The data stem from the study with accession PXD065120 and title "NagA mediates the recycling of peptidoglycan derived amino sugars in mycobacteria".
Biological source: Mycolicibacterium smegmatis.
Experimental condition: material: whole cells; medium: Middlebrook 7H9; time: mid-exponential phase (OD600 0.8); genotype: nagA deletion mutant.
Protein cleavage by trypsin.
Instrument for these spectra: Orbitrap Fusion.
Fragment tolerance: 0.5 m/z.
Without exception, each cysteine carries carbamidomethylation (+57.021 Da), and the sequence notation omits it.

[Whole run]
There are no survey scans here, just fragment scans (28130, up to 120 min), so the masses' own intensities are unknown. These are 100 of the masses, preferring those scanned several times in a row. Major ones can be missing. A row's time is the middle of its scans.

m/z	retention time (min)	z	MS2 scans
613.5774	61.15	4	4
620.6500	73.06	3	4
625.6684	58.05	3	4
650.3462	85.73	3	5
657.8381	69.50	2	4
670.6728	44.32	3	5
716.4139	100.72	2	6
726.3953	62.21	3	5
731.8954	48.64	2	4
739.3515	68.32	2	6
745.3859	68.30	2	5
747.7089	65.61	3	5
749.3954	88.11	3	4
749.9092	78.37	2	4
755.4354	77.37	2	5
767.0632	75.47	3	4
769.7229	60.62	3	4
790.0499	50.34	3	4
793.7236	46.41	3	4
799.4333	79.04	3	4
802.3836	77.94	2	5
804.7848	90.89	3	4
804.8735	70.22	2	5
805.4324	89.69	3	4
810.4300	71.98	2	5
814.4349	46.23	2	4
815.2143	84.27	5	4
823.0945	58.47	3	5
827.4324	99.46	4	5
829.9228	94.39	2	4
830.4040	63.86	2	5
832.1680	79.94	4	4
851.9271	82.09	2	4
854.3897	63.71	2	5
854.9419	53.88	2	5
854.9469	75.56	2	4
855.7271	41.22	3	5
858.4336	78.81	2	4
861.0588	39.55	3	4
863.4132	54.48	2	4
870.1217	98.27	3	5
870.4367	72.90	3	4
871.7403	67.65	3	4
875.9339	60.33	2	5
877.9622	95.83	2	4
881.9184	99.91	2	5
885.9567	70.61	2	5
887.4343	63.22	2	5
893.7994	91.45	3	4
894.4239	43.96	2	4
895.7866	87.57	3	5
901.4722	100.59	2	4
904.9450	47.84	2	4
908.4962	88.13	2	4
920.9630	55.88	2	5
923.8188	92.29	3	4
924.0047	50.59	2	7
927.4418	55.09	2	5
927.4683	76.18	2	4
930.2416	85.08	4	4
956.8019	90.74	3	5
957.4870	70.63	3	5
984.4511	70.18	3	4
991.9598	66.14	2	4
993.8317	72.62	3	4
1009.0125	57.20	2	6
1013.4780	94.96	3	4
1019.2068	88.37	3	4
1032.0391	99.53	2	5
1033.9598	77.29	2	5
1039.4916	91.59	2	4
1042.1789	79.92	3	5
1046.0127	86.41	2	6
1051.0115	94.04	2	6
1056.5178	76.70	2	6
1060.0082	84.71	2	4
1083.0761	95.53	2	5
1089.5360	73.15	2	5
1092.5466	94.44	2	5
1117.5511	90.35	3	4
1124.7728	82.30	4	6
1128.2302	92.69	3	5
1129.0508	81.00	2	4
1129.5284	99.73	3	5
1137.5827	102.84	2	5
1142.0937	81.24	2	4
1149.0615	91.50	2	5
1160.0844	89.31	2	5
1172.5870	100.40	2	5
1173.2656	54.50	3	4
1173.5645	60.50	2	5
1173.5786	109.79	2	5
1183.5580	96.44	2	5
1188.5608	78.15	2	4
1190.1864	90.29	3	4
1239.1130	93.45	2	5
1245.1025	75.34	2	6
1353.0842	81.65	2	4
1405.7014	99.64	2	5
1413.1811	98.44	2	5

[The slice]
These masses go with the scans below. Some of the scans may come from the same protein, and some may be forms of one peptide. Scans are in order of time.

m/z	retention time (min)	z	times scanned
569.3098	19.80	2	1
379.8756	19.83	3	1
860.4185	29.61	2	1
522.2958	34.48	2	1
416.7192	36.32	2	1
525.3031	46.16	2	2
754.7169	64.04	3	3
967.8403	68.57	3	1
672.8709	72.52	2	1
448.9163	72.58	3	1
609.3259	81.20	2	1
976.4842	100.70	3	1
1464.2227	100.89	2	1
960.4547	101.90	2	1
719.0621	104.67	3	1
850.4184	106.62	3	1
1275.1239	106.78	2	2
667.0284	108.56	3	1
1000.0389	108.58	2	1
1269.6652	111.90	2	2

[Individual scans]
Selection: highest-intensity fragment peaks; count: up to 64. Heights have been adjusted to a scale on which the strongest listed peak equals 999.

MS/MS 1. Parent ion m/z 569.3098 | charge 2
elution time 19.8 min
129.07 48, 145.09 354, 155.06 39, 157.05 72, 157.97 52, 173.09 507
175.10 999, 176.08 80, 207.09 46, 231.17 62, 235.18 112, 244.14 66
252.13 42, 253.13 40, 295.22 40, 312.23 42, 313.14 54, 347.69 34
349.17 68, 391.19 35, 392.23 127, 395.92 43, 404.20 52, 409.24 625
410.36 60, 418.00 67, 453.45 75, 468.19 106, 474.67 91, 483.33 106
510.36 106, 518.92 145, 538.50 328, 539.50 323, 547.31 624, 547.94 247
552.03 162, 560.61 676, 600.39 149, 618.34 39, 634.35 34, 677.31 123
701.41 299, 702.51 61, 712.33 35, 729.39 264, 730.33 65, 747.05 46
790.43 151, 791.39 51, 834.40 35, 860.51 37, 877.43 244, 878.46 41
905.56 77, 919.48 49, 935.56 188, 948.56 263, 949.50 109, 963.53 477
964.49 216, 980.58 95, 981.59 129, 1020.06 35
Sequences that fit:
- TAASLREPHR: secure
Fragment assignments:
175.10 y1
560.61 parent-H2O 2+
409.24 y3
173.09 b2
963.53 b9
145.09 a2
701.41 a7
729.39 b7
948.56 y8-NH3
877.43 y7-NH3
964.49 b9 13C
935.56 a9
790.43 y6-NH3
600.39 b6
518.92 y9 2+
392.23 y3-NH3
677.31 y5-NH3
949.50 y8-NH3 13C
483.33 y8 2+
157.05 y1-H2O
244.14 b3
730.33 b7 13C
410.36 y3 13C
313.14 b4-H2O
404.20 y6 2+
791.39 y6-NH3 13C
312.23 y2
878.46 y7-NH3 13C
295.22 y2-NH3
155.06 b2-H2O
391.19 y3-H2O
712.33 b7-NH3
347.69 y5 2+

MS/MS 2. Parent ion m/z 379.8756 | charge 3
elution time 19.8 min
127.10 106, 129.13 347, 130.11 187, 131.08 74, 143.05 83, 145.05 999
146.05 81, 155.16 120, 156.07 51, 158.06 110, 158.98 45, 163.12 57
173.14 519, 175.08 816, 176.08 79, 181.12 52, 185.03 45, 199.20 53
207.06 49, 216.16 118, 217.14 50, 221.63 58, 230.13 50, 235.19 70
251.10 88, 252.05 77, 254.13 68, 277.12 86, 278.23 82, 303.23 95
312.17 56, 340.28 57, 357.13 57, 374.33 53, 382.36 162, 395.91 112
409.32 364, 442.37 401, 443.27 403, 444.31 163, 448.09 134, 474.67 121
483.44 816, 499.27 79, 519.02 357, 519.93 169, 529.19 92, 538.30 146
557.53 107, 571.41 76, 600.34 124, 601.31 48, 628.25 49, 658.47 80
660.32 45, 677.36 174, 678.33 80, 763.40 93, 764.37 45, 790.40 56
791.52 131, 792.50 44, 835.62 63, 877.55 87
The same neutral mass as scan 1, at another charge and at about the same time. Recurring here: scan 1's b2, b6, y1, y2, y3, y8 2+ and y9 2+.
Sequences that fit:
- TAASLREPHR: secure
Fragment assignments:
145.05 a2
175.08 y1
483.44 y8 2+
173.14 b2
409.32 y3
519.02 y9 2+
677.36 y5-NH3
538.30 y4
448.09 y7 2+
600.34 b6
155.16 b2-H2O
216.16 a3
158.06 y1-NH3
303.23 a4
678.33 y5-NH3 13C
312.17 y2
601.31 b6 13C

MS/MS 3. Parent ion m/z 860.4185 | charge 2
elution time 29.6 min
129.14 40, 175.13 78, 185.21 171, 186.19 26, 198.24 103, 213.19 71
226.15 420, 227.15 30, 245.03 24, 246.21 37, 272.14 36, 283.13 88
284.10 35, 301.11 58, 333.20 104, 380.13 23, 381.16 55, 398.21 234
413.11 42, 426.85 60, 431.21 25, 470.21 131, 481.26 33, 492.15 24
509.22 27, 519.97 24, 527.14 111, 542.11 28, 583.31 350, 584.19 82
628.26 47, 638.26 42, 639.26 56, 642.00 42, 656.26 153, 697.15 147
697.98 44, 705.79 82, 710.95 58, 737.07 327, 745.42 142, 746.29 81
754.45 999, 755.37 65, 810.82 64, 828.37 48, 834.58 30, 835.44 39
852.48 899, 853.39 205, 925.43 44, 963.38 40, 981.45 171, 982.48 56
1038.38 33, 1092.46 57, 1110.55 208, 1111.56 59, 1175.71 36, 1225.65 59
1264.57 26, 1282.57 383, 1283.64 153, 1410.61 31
Sequences that fit:
- VLPQGDEEPGDLHSAR: secure
Fragment assignments:
754.45 y14 2+
852.48 y8
1282.57 y12
583.31 y5
1110.55 y10
853.39 y8 13C
981.45 y9
185.21 a2
1283.64 y12 13C
745.42 y14-H2O 2+
470.21 y4
333.20 y3
584.19 y5 13C
705.79 y13 2+
175.13 y1
213.19 b2
755.37 y7
810.82 y15 2+
426.85 y8 2+
1225.65 y11
1111.56 y10 13C
1092.46 y10-H2O
982.48 y9 13C
642.00 y12 2+
963.38 y9-H2O
835.44 y8-NH3
246.21 y2
1410.61 y13
1264.57 y12-H2O

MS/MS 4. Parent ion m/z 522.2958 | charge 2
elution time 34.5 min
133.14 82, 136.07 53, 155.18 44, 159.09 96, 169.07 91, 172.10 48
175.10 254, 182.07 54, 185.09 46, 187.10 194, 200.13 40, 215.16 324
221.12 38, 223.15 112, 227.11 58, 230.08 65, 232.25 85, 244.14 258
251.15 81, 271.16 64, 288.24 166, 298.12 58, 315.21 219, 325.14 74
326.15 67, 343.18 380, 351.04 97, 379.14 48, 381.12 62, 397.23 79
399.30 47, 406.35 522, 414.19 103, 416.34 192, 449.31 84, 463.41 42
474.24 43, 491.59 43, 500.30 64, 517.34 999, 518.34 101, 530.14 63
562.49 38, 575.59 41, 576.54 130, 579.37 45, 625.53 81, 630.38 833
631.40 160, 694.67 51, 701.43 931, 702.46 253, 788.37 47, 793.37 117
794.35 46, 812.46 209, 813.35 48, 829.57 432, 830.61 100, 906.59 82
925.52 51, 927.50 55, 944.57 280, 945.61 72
Sequences that fit:
- VDQAITQLR: secure
Fragment assignments:
517.34 y4
701.43 y6
630.38 y5
406.35 y7-H2O 2+
829.57 y7
343.18 b3
215.16 b2
944.57 y8
175.10 y1
702.46 y6 13C
315.21 a3
812.46 y7-NH3
187.10 a2
416.34 y3
288.24 y2
631.40 y5 13C
414.19 b4
518.34 y4 13C
830.61 y7 13C
397.23 b4-NH3
325.14 b3-H2O
945.61 y8 13C
500.30 y4-NH3
271.16 y2-NH3
927.50 y8-NH3
813.35 y7-NH3 13C
399.30 y3-NH3

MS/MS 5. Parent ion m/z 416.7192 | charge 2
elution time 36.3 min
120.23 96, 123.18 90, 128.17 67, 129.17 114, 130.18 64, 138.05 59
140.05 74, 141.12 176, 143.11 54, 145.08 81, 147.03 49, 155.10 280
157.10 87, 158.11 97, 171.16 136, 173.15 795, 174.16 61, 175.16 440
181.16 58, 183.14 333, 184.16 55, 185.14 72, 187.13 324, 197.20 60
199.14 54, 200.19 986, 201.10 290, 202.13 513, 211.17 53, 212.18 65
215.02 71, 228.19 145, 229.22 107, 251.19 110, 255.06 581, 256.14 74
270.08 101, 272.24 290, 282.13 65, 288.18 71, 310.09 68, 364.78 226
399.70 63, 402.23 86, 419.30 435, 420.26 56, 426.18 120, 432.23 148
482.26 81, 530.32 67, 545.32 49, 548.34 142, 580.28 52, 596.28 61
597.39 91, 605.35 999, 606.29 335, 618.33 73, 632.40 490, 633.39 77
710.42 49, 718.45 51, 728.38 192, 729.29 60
Sequences that fit:
- NLGEFPR: secure
Fragment assignments:
605.35 y5
200.19 a2
175.16 y1
419.30 y3
606.29 y5 13C
272.24 y2
228.19 b2
548.34 y4
158.11 y1-NH3
120.23 imm. F
157.10 y1-H2O
402.23 y3-NH3
530.32 y4-H2O
420.26 y3 13C
211.17 b2-NH3
718.45 y6

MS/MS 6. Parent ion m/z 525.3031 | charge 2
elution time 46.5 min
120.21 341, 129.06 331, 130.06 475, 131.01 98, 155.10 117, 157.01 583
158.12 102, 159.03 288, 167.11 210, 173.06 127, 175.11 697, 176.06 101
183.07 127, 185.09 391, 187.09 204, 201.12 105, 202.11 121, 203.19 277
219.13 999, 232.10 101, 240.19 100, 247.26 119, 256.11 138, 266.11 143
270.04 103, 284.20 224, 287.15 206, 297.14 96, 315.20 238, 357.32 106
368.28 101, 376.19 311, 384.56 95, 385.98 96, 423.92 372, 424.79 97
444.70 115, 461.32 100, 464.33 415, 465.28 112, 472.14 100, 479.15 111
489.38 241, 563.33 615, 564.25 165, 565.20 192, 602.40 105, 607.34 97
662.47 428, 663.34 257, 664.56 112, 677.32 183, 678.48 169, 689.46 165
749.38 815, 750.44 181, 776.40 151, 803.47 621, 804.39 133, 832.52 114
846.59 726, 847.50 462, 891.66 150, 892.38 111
Sequences that fit:
- FVNSLIASAK: secure
Fragment assignments:
219.13 a2
803.47 y8
129.06 y1-H2O
376.19 y4
489.38 y5
287.15 y3-H2O
689.46 y7
804.39 y8 13C
247.26 b2
832.52 b8
602.40 y6
201.12 y2-NH3

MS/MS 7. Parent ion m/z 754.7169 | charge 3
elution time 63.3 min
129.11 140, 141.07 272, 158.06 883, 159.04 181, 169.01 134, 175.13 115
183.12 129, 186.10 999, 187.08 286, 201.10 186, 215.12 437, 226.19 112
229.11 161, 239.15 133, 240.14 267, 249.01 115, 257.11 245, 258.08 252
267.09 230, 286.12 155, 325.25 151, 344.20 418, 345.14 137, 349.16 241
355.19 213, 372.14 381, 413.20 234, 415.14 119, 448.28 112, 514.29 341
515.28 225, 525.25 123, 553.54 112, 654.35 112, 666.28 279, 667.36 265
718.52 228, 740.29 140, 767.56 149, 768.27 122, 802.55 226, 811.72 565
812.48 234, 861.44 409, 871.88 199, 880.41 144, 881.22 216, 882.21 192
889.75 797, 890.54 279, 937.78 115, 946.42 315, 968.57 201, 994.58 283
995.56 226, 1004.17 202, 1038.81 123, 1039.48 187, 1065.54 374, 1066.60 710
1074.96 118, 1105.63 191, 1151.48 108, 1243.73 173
Sequences that fit:
- NAADLGVSVNTDHLDLLTHEK: secure
Fragment assignments:
186.10 b2
158.06 a2
889.75 y16 2+
811.72 y14 2+
861.44 y15 2+
372.14 b4
1065.54 y20-H2O 2+
514.29 y4
946.42 y17 2+
258.08 y2-H2O or y4 2+
257.11 b3
413.20 y3
718.52 y12 2+
802.55 y14-H2O 2+
968.57 y8
1105.63 y9
1039.48 y19 2+
229.11 a3
129.11 y1-H2O or b3 2+
740.29 y6
169.01 b2-NH3
239.15 b3-H2O
525.25 b6-NH3
553.54 y9 2+

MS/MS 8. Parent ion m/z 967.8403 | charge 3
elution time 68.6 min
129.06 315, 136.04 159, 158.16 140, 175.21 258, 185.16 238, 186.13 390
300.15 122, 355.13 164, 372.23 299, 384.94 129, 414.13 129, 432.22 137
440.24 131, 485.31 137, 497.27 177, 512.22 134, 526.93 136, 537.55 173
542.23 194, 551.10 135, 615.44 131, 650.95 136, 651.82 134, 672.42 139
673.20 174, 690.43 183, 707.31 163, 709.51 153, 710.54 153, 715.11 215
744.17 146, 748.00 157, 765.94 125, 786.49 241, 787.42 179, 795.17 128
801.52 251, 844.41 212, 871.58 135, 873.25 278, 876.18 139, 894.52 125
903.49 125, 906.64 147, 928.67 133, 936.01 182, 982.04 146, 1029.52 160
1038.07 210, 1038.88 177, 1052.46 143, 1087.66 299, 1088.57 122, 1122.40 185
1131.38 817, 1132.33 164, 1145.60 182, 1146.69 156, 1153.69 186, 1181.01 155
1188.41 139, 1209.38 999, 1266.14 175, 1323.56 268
Relative to scan 7, the neutral mass is about 639.37 Da heavier. The peaks in common include scan 7's b2 and b4. Moved by the same mass, divided by the ion's charge: that scan's y4 to 1153.69 (y10 here), y9 2+ to 873.25 (y15 2+ here), y12 2+ to 1038.07 (y18 2+ here), y14 2+ to 1131.38 (y20 2+ here), y15 2+ to 1181.01 (y21 2+ here).
Sequences that fit:
- NAADLGVSVNTDHLDLLTHEKEGALIR: secure
Fragment assignments:
1209.38 y22 2+
1131.38 y20 2+
186.13 b2
129.06 b3 2+
372.23 b4
1087.66 y19 2+
873.25 y15 2+
1323.56 y24 2+
175.21 y1
786.49 y7
1038.07 y18 2+
542.23 b6
1153.69 y10
690.43 y12 2+
355.13 b4-NH3
748.00 y13 2+
1181.01 y21 2+
158.16 a2 or y1-NH3
485.31 b5
526.93 y9 2+

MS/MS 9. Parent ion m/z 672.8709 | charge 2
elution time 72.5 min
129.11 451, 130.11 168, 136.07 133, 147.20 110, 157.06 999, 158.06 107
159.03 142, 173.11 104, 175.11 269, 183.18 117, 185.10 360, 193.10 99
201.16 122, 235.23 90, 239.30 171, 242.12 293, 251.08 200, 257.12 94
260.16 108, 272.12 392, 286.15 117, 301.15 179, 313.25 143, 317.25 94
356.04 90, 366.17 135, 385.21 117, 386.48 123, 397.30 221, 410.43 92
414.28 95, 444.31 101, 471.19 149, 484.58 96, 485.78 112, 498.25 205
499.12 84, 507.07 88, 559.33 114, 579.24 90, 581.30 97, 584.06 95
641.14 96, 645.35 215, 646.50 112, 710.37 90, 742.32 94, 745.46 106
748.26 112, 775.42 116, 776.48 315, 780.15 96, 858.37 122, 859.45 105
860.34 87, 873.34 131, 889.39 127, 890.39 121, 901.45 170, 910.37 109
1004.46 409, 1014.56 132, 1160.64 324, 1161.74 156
Sequences that fit:
- AIGVDLMFTHIK: secure
Fragment assignments:
157.06 a2
129.11 y1-H2O
1004.46 y8
185.10 b2
1160.64 y10
776.48 y6
242.12 b3
397.30 y3
645.35 y5
498.25 y4
1161.74 y10 13C
313.25 a4
889.39 y7
646.50 y5 13C
147.20 y1
260.16 y2
499.12 y4 13C

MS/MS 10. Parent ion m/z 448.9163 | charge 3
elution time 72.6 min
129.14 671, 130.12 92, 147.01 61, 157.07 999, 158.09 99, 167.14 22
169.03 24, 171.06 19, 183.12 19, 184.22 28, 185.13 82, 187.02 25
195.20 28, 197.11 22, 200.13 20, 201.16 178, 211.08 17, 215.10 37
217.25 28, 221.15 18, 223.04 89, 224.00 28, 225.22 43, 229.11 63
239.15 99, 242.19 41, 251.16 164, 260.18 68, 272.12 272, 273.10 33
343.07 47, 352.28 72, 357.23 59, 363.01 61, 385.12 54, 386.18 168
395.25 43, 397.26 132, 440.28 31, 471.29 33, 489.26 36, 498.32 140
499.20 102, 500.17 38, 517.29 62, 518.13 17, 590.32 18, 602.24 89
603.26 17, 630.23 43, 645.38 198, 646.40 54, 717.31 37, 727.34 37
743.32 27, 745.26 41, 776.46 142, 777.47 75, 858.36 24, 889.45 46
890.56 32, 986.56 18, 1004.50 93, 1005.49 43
Same neutral mass as scan 9, at another charge and at about the same time. Recurring here: that scan's b2, y2, y3, y4, y5, y6, y7 and y8.
Sequences that fit:
- AIGVDLMFTHIK: secure
Fragment assignments:
157.07 a2
129.14 y1-H2O
645.38 y5
776.46 y6
498.32 y4
397.26 y3
1004.50 y8
185.13 b2
777.47 y6 13C
260.18 y2
646.40 y5 13C
889.45 y7
1005.49 y8 13C
890.56 y7 13C
167.14 b2-H2O

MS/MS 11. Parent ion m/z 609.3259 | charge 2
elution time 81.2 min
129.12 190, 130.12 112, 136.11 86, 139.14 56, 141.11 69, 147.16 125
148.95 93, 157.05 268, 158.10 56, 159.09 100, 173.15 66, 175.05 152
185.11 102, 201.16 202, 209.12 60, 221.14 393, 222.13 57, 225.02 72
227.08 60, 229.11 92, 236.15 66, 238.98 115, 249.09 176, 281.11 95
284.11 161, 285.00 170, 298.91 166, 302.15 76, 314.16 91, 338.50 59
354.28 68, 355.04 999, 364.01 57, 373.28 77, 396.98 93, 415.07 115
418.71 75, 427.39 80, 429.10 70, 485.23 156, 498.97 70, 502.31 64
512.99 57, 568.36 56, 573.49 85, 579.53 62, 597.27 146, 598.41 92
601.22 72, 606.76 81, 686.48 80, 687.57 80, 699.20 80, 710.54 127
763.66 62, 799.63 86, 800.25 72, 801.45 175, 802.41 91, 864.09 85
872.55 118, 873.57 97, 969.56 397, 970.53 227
Sequences that fit:
- M(ox)TPADLAELLK: secure
Fragment assignments:
969.56 y9
221.14 a2
970.53 y9 13C
129.12 y1-H2O
249.09 b2
801.45 y7
485.23 y9 2+ or y4-NH3
147.16 y1
872.55 y8
802.41 y7 13C
573.49 y5
686.48 y6
373.28 y3
502.31 y4

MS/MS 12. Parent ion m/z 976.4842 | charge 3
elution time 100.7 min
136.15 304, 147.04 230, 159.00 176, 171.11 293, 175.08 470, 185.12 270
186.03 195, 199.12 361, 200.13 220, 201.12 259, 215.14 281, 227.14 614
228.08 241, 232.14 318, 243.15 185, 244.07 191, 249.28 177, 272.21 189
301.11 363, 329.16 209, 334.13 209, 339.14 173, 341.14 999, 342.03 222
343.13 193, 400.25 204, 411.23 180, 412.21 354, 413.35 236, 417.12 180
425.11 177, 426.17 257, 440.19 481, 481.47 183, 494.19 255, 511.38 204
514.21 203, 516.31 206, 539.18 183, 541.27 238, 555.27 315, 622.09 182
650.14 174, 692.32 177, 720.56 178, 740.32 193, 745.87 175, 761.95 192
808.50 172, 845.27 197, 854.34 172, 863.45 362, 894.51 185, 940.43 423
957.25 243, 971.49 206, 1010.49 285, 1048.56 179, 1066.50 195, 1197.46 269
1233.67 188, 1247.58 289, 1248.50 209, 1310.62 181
Sequences that fit:
- IEASAQGVIITNVLAAEGSYGSSDQYAGR: uncertain
Fragment assignments:
175.08 y1
940.43 y9
232.14 y2
136.15 imm. Y
1247.58 y12
215.14 a2 or y2-NH3
1248.50 y12 13C
1066.50 b22 2+ or b11-NH3
243.15 b2
692.32 y6-NH3

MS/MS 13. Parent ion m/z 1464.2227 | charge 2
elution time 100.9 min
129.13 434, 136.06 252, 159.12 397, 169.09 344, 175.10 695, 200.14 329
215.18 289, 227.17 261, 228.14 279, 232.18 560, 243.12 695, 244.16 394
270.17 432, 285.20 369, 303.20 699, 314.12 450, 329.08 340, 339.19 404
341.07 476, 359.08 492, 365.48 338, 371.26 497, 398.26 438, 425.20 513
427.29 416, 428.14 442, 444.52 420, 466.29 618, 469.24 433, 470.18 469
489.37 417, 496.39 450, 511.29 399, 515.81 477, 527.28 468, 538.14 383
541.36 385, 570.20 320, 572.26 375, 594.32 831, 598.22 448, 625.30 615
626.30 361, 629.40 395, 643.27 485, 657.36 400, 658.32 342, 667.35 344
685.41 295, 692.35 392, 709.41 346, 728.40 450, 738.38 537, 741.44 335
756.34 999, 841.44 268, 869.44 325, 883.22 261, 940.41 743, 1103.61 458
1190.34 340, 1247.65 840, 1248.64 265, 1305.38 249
Sequences that fit:
- IEASAQGVIITNVLAAEGSYGSSDQYAGR: secure
Fragment assignments:
756.34 b8
1247.65 y12
594.32 y5
940.41 y9
303.20 y3
175.10 y1
243.12 b2
466.29 y4
232.18 y2
738.38 b8-H2O
1103.61 y10
314.12 b3
657.36 b7
285.20 y3-H2O
709.41 y6
869.44 b9
215.18 a2 or y2-NH3
841.44 a9
1248.64 y12 13C
883.22 y8
136.06 imm. Y

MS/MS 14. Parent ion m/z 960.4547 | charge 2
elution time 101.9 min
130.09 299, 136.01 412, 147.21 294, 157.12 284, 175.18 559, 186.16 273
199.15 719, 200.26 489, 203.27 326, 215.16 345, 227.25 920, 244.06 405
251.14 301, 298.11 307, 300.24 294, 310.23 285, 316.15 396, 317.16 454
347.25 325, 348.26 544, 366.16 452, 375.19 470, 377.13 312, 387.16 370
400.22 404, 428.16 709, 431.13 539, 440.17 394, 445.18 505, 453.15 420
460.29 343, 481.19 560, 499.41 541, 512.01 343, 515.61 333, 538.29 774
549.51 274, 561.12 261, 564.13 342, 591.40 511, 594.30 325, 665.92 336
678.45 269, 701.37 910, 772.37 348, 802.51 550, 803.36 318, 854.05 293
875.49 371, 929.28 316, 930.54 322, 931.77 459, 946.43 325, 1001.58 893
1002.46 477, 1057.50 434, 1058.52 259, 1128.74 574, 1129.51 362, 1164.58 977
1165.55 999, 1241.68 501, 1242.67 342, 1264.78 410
Sequences that fit:
- SDGNAAYIAGDLAYYLDK: secure
Fragment assignments:
701.37 y5
538.29 y4
428.16 b5-NH3
1128.74 y10
175.18 a2
445.18 b5
1241.68 y11
375.19 y3
1057.50 y9
136.01 imm. Y
772.37 y6
1242.67 y11 13C
130.09 y1-NH3
147.21 y1
1058.52 y9 13C

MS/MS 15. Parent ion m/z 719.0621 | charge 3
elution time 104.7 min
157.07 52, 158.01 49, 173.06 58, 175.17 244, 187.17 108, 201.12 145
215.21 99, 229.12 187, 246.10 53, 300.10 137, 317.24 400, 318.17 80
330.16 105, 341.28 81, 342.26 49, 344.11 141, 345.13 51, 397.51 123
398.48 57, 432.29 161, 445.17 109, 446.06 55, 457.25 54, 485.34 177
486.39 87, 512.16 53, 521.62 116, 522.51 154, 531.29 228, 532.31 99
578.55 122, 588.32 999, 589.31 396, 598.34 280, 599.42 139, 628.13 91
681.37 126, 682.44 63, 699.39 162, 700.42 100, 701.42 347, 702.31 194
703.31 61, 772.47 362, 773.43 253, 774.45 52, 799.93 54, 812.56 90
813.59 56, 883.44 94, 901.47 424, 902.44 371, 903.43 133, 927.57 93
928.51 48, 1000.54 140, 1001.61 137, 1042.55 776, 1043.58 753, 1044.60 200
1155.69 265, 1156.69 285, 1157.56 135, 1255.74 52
Sequences that fit:
- RAGTVITLDDLVEAIGVDAAR: secure
Fragment assignments:
588.32 y6
1042.55 b10
901.47 y9
317.24 y3
589.31 y6 13C
772.47 y8
701.42 y7
598.34 b6
1155.69 b11
175.17 y1
531.29 y5
702.31 y7 13C
229.12 y2-NH3
485.34 b5
699.39 b7
432.29 y4
1000.54 y10
599.42 b6 13C
300.10 y3-NH3 or b6 2+
681.37 b7-H2O
578.55 b11 2+
521.62 b10 2+
532.31 y5 13C
883.44 y9-H2O
927.57 b9
628.13 b12 2+
812.56 b8
813.59 b8 13C
457.25 a5
246.10 y2
157.07 y1-H2O
928.51 b9 13C

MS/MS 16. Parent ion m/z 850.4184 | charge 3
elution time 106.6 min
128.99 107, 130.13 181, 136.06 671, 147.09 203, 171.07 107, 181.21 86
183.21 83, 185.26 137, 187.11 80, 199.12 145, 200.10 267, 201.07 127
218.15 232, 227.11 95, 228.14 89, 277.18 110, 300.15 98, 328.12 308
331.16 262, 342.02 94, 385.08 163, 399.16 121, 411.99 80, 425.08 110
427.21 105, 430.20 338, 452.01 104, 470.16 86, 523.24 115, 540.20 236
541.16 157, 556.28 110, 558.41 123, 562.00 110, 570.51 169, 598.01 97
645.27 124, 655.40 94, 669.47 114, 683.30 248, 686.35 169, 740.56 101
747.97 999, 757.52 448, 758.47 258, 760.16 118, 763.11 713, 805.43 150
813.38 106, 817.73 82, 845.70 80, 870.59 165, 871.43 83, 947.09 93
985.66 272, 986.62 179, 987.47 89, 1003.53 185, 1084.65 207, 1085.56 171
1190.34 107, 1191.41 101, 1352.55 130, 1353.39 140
Sequences that fit:
- GEPTPEDGYAGDYIVDIAQQVIAK: secure
Fragment assignments:
136.06 imm. Y
757.52 y7
430.20 y4
985.66 y9
200.10 y2-H2O
331.16 y3
758.47 y7 13C
218.15 y2
1084.65 y10
147.09 y1
130.13 y1-NH3
986.62 y9 13C
1085.56 y10 13C
686.35 y6
870.59 y8
385.08 b4
1352.55 b13
558.41 y5
669.47 y6-NH3
871.43 y8 13C
187.11 b2

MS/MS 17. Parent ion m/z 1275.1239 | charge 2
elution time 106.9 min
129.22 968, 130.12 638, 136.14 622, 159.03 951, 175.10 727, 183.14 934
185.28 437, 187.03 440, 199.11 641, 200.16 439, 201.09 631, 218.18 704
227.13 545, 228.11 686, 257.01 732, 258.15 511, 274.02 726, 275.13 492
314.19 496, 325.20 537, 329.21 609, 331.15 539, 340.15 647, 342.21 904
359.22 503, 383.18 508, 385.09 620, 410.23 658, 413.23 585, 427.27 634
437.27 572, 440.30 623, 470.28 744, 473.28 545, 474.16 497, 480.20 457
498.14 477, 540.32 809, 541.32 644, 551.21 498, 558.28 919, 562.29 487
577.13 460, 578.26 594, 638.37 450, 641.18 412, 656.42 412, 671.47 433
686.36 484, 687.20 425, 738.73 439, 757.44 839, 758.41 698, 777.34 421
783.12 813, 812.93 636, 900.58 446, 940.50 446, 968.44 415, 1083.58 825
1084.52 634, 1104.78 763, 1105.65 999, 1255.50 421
The same neutral mass as scan 16, at another charge and at about the same time. The peaks in common include that scan's b2, b4, y2, y3, y5, y6 and y7.
Sequences that fit:
- GEPTPEDGYAGDYIVDIAQQVIAK: probable
Fragment assignments:
159.03 a2
558.28 y5
757.44 y7
783.12 b8
540.32 y5-H2O
218.18 y2
136.14 imm. Y
385.09 b4
331.15 y3
686.36 y6
187.03 b2

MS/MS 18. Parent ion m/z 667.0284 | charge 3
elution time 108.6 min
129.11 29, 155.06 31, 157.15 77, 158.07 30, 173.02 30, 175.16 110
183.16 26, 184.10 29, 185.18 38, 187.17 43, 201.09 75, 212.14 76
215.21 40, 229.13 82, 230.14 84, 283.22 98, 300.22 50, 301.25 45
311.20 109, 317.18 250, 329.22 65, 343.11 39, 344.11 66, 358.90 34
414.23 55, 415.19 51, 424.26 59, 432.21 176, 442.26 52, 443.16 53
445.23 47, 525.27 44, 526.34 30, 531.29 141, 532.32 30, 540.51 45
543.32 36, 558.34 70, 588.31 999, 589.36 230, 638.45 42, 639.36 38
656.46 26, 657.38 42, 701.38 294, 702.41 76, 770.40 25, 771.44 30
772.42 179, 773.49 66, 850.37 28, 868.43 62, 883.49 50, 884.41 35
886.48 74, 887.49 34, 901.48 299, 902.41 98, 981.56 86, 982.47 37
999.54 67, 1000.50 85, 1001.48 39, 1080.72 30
Compared with scan 15, the neutral mass is about 156.10 Da lighter. Shared peaks include that scan's y3, y4, y5, y6, y7, y8, y9 and y10. Shifted by that mass: that scan's b5 to 329.22 (b4 here), b6 to 442.26 (b5 here), b7 to 543.32 (b6 here), b8 to 656.46 (b7 here), b9 to 771.44 (b8 here).
Sequences that fit:
- AGTVITLDDLVEAIGVDAAR: secure
Fragment assignments:
588.31 y6
901.48 y9
701.38 y7
317.18 y3
589.36 y6 13C
772.42 y8
432.21 y4
531.29 y5
175.16 y1
311.20 b4-H2O
902.41 y9 13C
981.56 b10-H2O
1000.50 y10
230.14 b3
229.13 y2-NH3
157.15 y1-H2O
702.41 y7 13C
212.14 b3-H2O
886.48 b9
999.54 b10
773.49 y8 13C
329.22 b4
424.26 b5-H2O
442.26 b5
883.49 y9-H2O
525.27 b6-H2O
638.45 b7-H2O
1001.48 y10 13C
982.47 b10-H2O 13C
543.32 b6
887.49 b9 13C
771.44 b8
532.32 y5 13C
129.11 b2
656.46 b7

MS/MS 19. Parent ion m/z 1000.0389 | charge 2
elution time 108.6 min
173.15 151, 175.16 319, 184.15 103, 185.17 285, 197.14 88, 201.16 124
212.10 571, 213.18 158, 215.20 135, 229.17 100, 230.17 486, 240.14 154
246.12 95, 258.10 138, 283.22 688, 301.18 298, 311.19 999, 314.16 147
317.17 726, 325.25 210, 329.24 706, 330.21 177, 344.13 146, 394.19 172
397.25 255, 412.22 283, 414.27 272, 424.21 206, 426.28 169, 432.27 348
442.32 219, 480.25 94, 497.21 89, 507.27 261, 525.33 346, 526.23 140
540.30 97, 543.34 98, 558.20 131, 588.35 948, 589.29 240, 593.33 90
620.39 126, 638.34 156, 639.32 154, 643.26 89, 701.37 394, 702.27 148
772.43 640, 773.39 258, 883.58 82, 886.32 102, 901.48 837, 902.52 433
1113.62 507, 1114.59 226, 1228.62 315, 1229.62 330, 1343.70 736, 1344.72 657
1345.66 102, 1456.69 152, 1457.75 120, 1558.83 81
The same neutral mass as scan 18, at another charge and at about the same time. Shared peaks include that scan's b9, y1, y3, y4, y6, y7, y8 and y9.
Sequences that fit:
- AGTVITLDDLVEAIGVDAAR: secure
Fragment assignments:
311.19 b4-H2O
588.35 y6
901.48 y9
1343.70 y13
317.17 y3
329.24 b4
1344.72 y13 13C
772.43 y8
212.10 b3-H2O
1113.62 y11
230.17 b3
902.52 y9 13C
701.37 y7
432.27 y4
525.33 b6-H2O
175.16 y1
1228.62 y12
301.18 a4
414.27 a5
773.39 y8 13C
589.29 y6 13C
1114.59 y11 13C
442.32 b5
424.21 b5-H2O
638.34 b7-H2O
1456.69 y14
702.27 y7 13C
526.23 b6-H2O 13C
1457.75 y14 13C
886.32 b9
229.17 y2-NH3
543.34 b6
246.12 y2

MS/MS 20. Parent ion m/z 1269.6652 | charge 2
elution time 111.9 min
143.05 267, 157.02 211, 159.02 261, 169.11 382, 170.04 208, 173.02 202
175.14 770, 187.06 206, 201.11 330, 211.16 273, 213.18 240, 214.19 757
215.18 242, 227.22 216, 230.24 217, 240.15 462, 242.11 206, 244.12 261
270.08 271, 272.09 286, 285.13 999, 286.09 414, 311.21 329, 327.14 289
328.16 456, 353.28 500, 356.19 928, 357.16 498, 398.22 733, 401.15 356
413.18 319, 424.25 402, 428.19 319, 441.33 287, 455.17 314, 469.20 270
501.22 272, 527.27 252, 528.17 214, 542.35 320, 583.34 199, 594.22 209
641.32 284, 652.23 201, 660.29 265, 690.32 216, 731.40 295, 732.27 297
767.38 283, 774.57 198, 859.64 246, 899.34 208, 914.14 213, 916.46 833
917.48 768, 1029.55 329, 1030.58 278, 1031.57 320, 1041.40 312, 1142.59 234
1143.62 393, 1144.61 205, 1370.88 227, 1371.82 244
Sequences that fit:
- AAAAALGDDPDTVEVLIGQMVNLVR: secure
Fragment assignments:
285.13 b4
356.19 b5
916.46 y8
175.14 y1
214.19 b3
328.16 a5
1029.55 y9
731.40 y6
441.33 a6
641.32 b8
501.22 y4
469.20 b6
143.05 b2
859.64 y7
1371.82 y12 13C
1142.59 y10
1370.88 y12
157.02 y1-H2O
583.34 y5-NH3

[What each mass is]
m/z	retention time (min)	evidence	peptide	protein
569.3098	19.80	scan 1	TAASLREPHR	argS
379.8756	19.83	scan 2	TAASLREPHR	argS
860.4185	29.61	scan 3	VLPQGDEEPGDLHSAR	argS
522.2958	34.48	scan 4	VDQAITQLR	argS
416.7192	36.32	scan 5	NLGEFPR	argS
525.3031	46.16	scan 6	FVNSLIASAK	argS
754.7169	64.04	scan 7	NAADLGVSVNTDHLDLLTHEK	argS
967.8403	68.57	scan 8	NAADLGVSVNTDHLDLLTHEKEGALIR	argS
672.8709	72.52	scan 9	AIGVDLMFTHIK	argS
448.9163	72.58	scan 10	AIGVDLMFTHIK	argS
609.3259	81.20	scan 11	M(ox)TPADLAELLK	argS
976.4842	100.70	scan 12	IEASAQGVIITNVLAAEGSYGSSDQYAGR (uncertain)	argS, if the peptide is right
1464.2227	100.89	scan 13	IEASAQGVIITNVLAAEGSYGSSDQYAGR	argS
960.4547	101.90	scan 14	SDGNAAYIAGDLAYYLDK	argS
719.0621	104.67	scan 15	RAGTVITLDDLVEAIGVDAAR	argS
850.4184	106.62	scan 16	GEPTPEDGYAGDYIVDIAQQVIAK	argS
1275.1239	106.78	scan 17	GEPTPEDGYAGDYIVDIAQQVIAK	argS
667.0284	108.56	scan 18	AGTVITLDDLVEAIGVDAAR	argS
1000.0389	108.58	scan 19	AGTVITLDDLVEAIGVDAAR	argS
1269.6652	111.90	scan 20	AAAAALGDDPDTVEVLIGQMVNLVR	argS

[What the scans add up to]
- Scans 1, 2, 3, 4, 5, 6, 7, 8, 9, 10, 11, 13, 14, 15, 16, 17, 18, 19 and 20: 15 peptides of Arginine--tRNA ligase (argS, Q9X5M0). These scans cover residues 1-11, 93-121, 177-210, 228-239, 264-272, 302-319, 344-368, 378-398, 442-475, 479-488 and 509-524 of its 550 residues. Scan 12 may belong here too.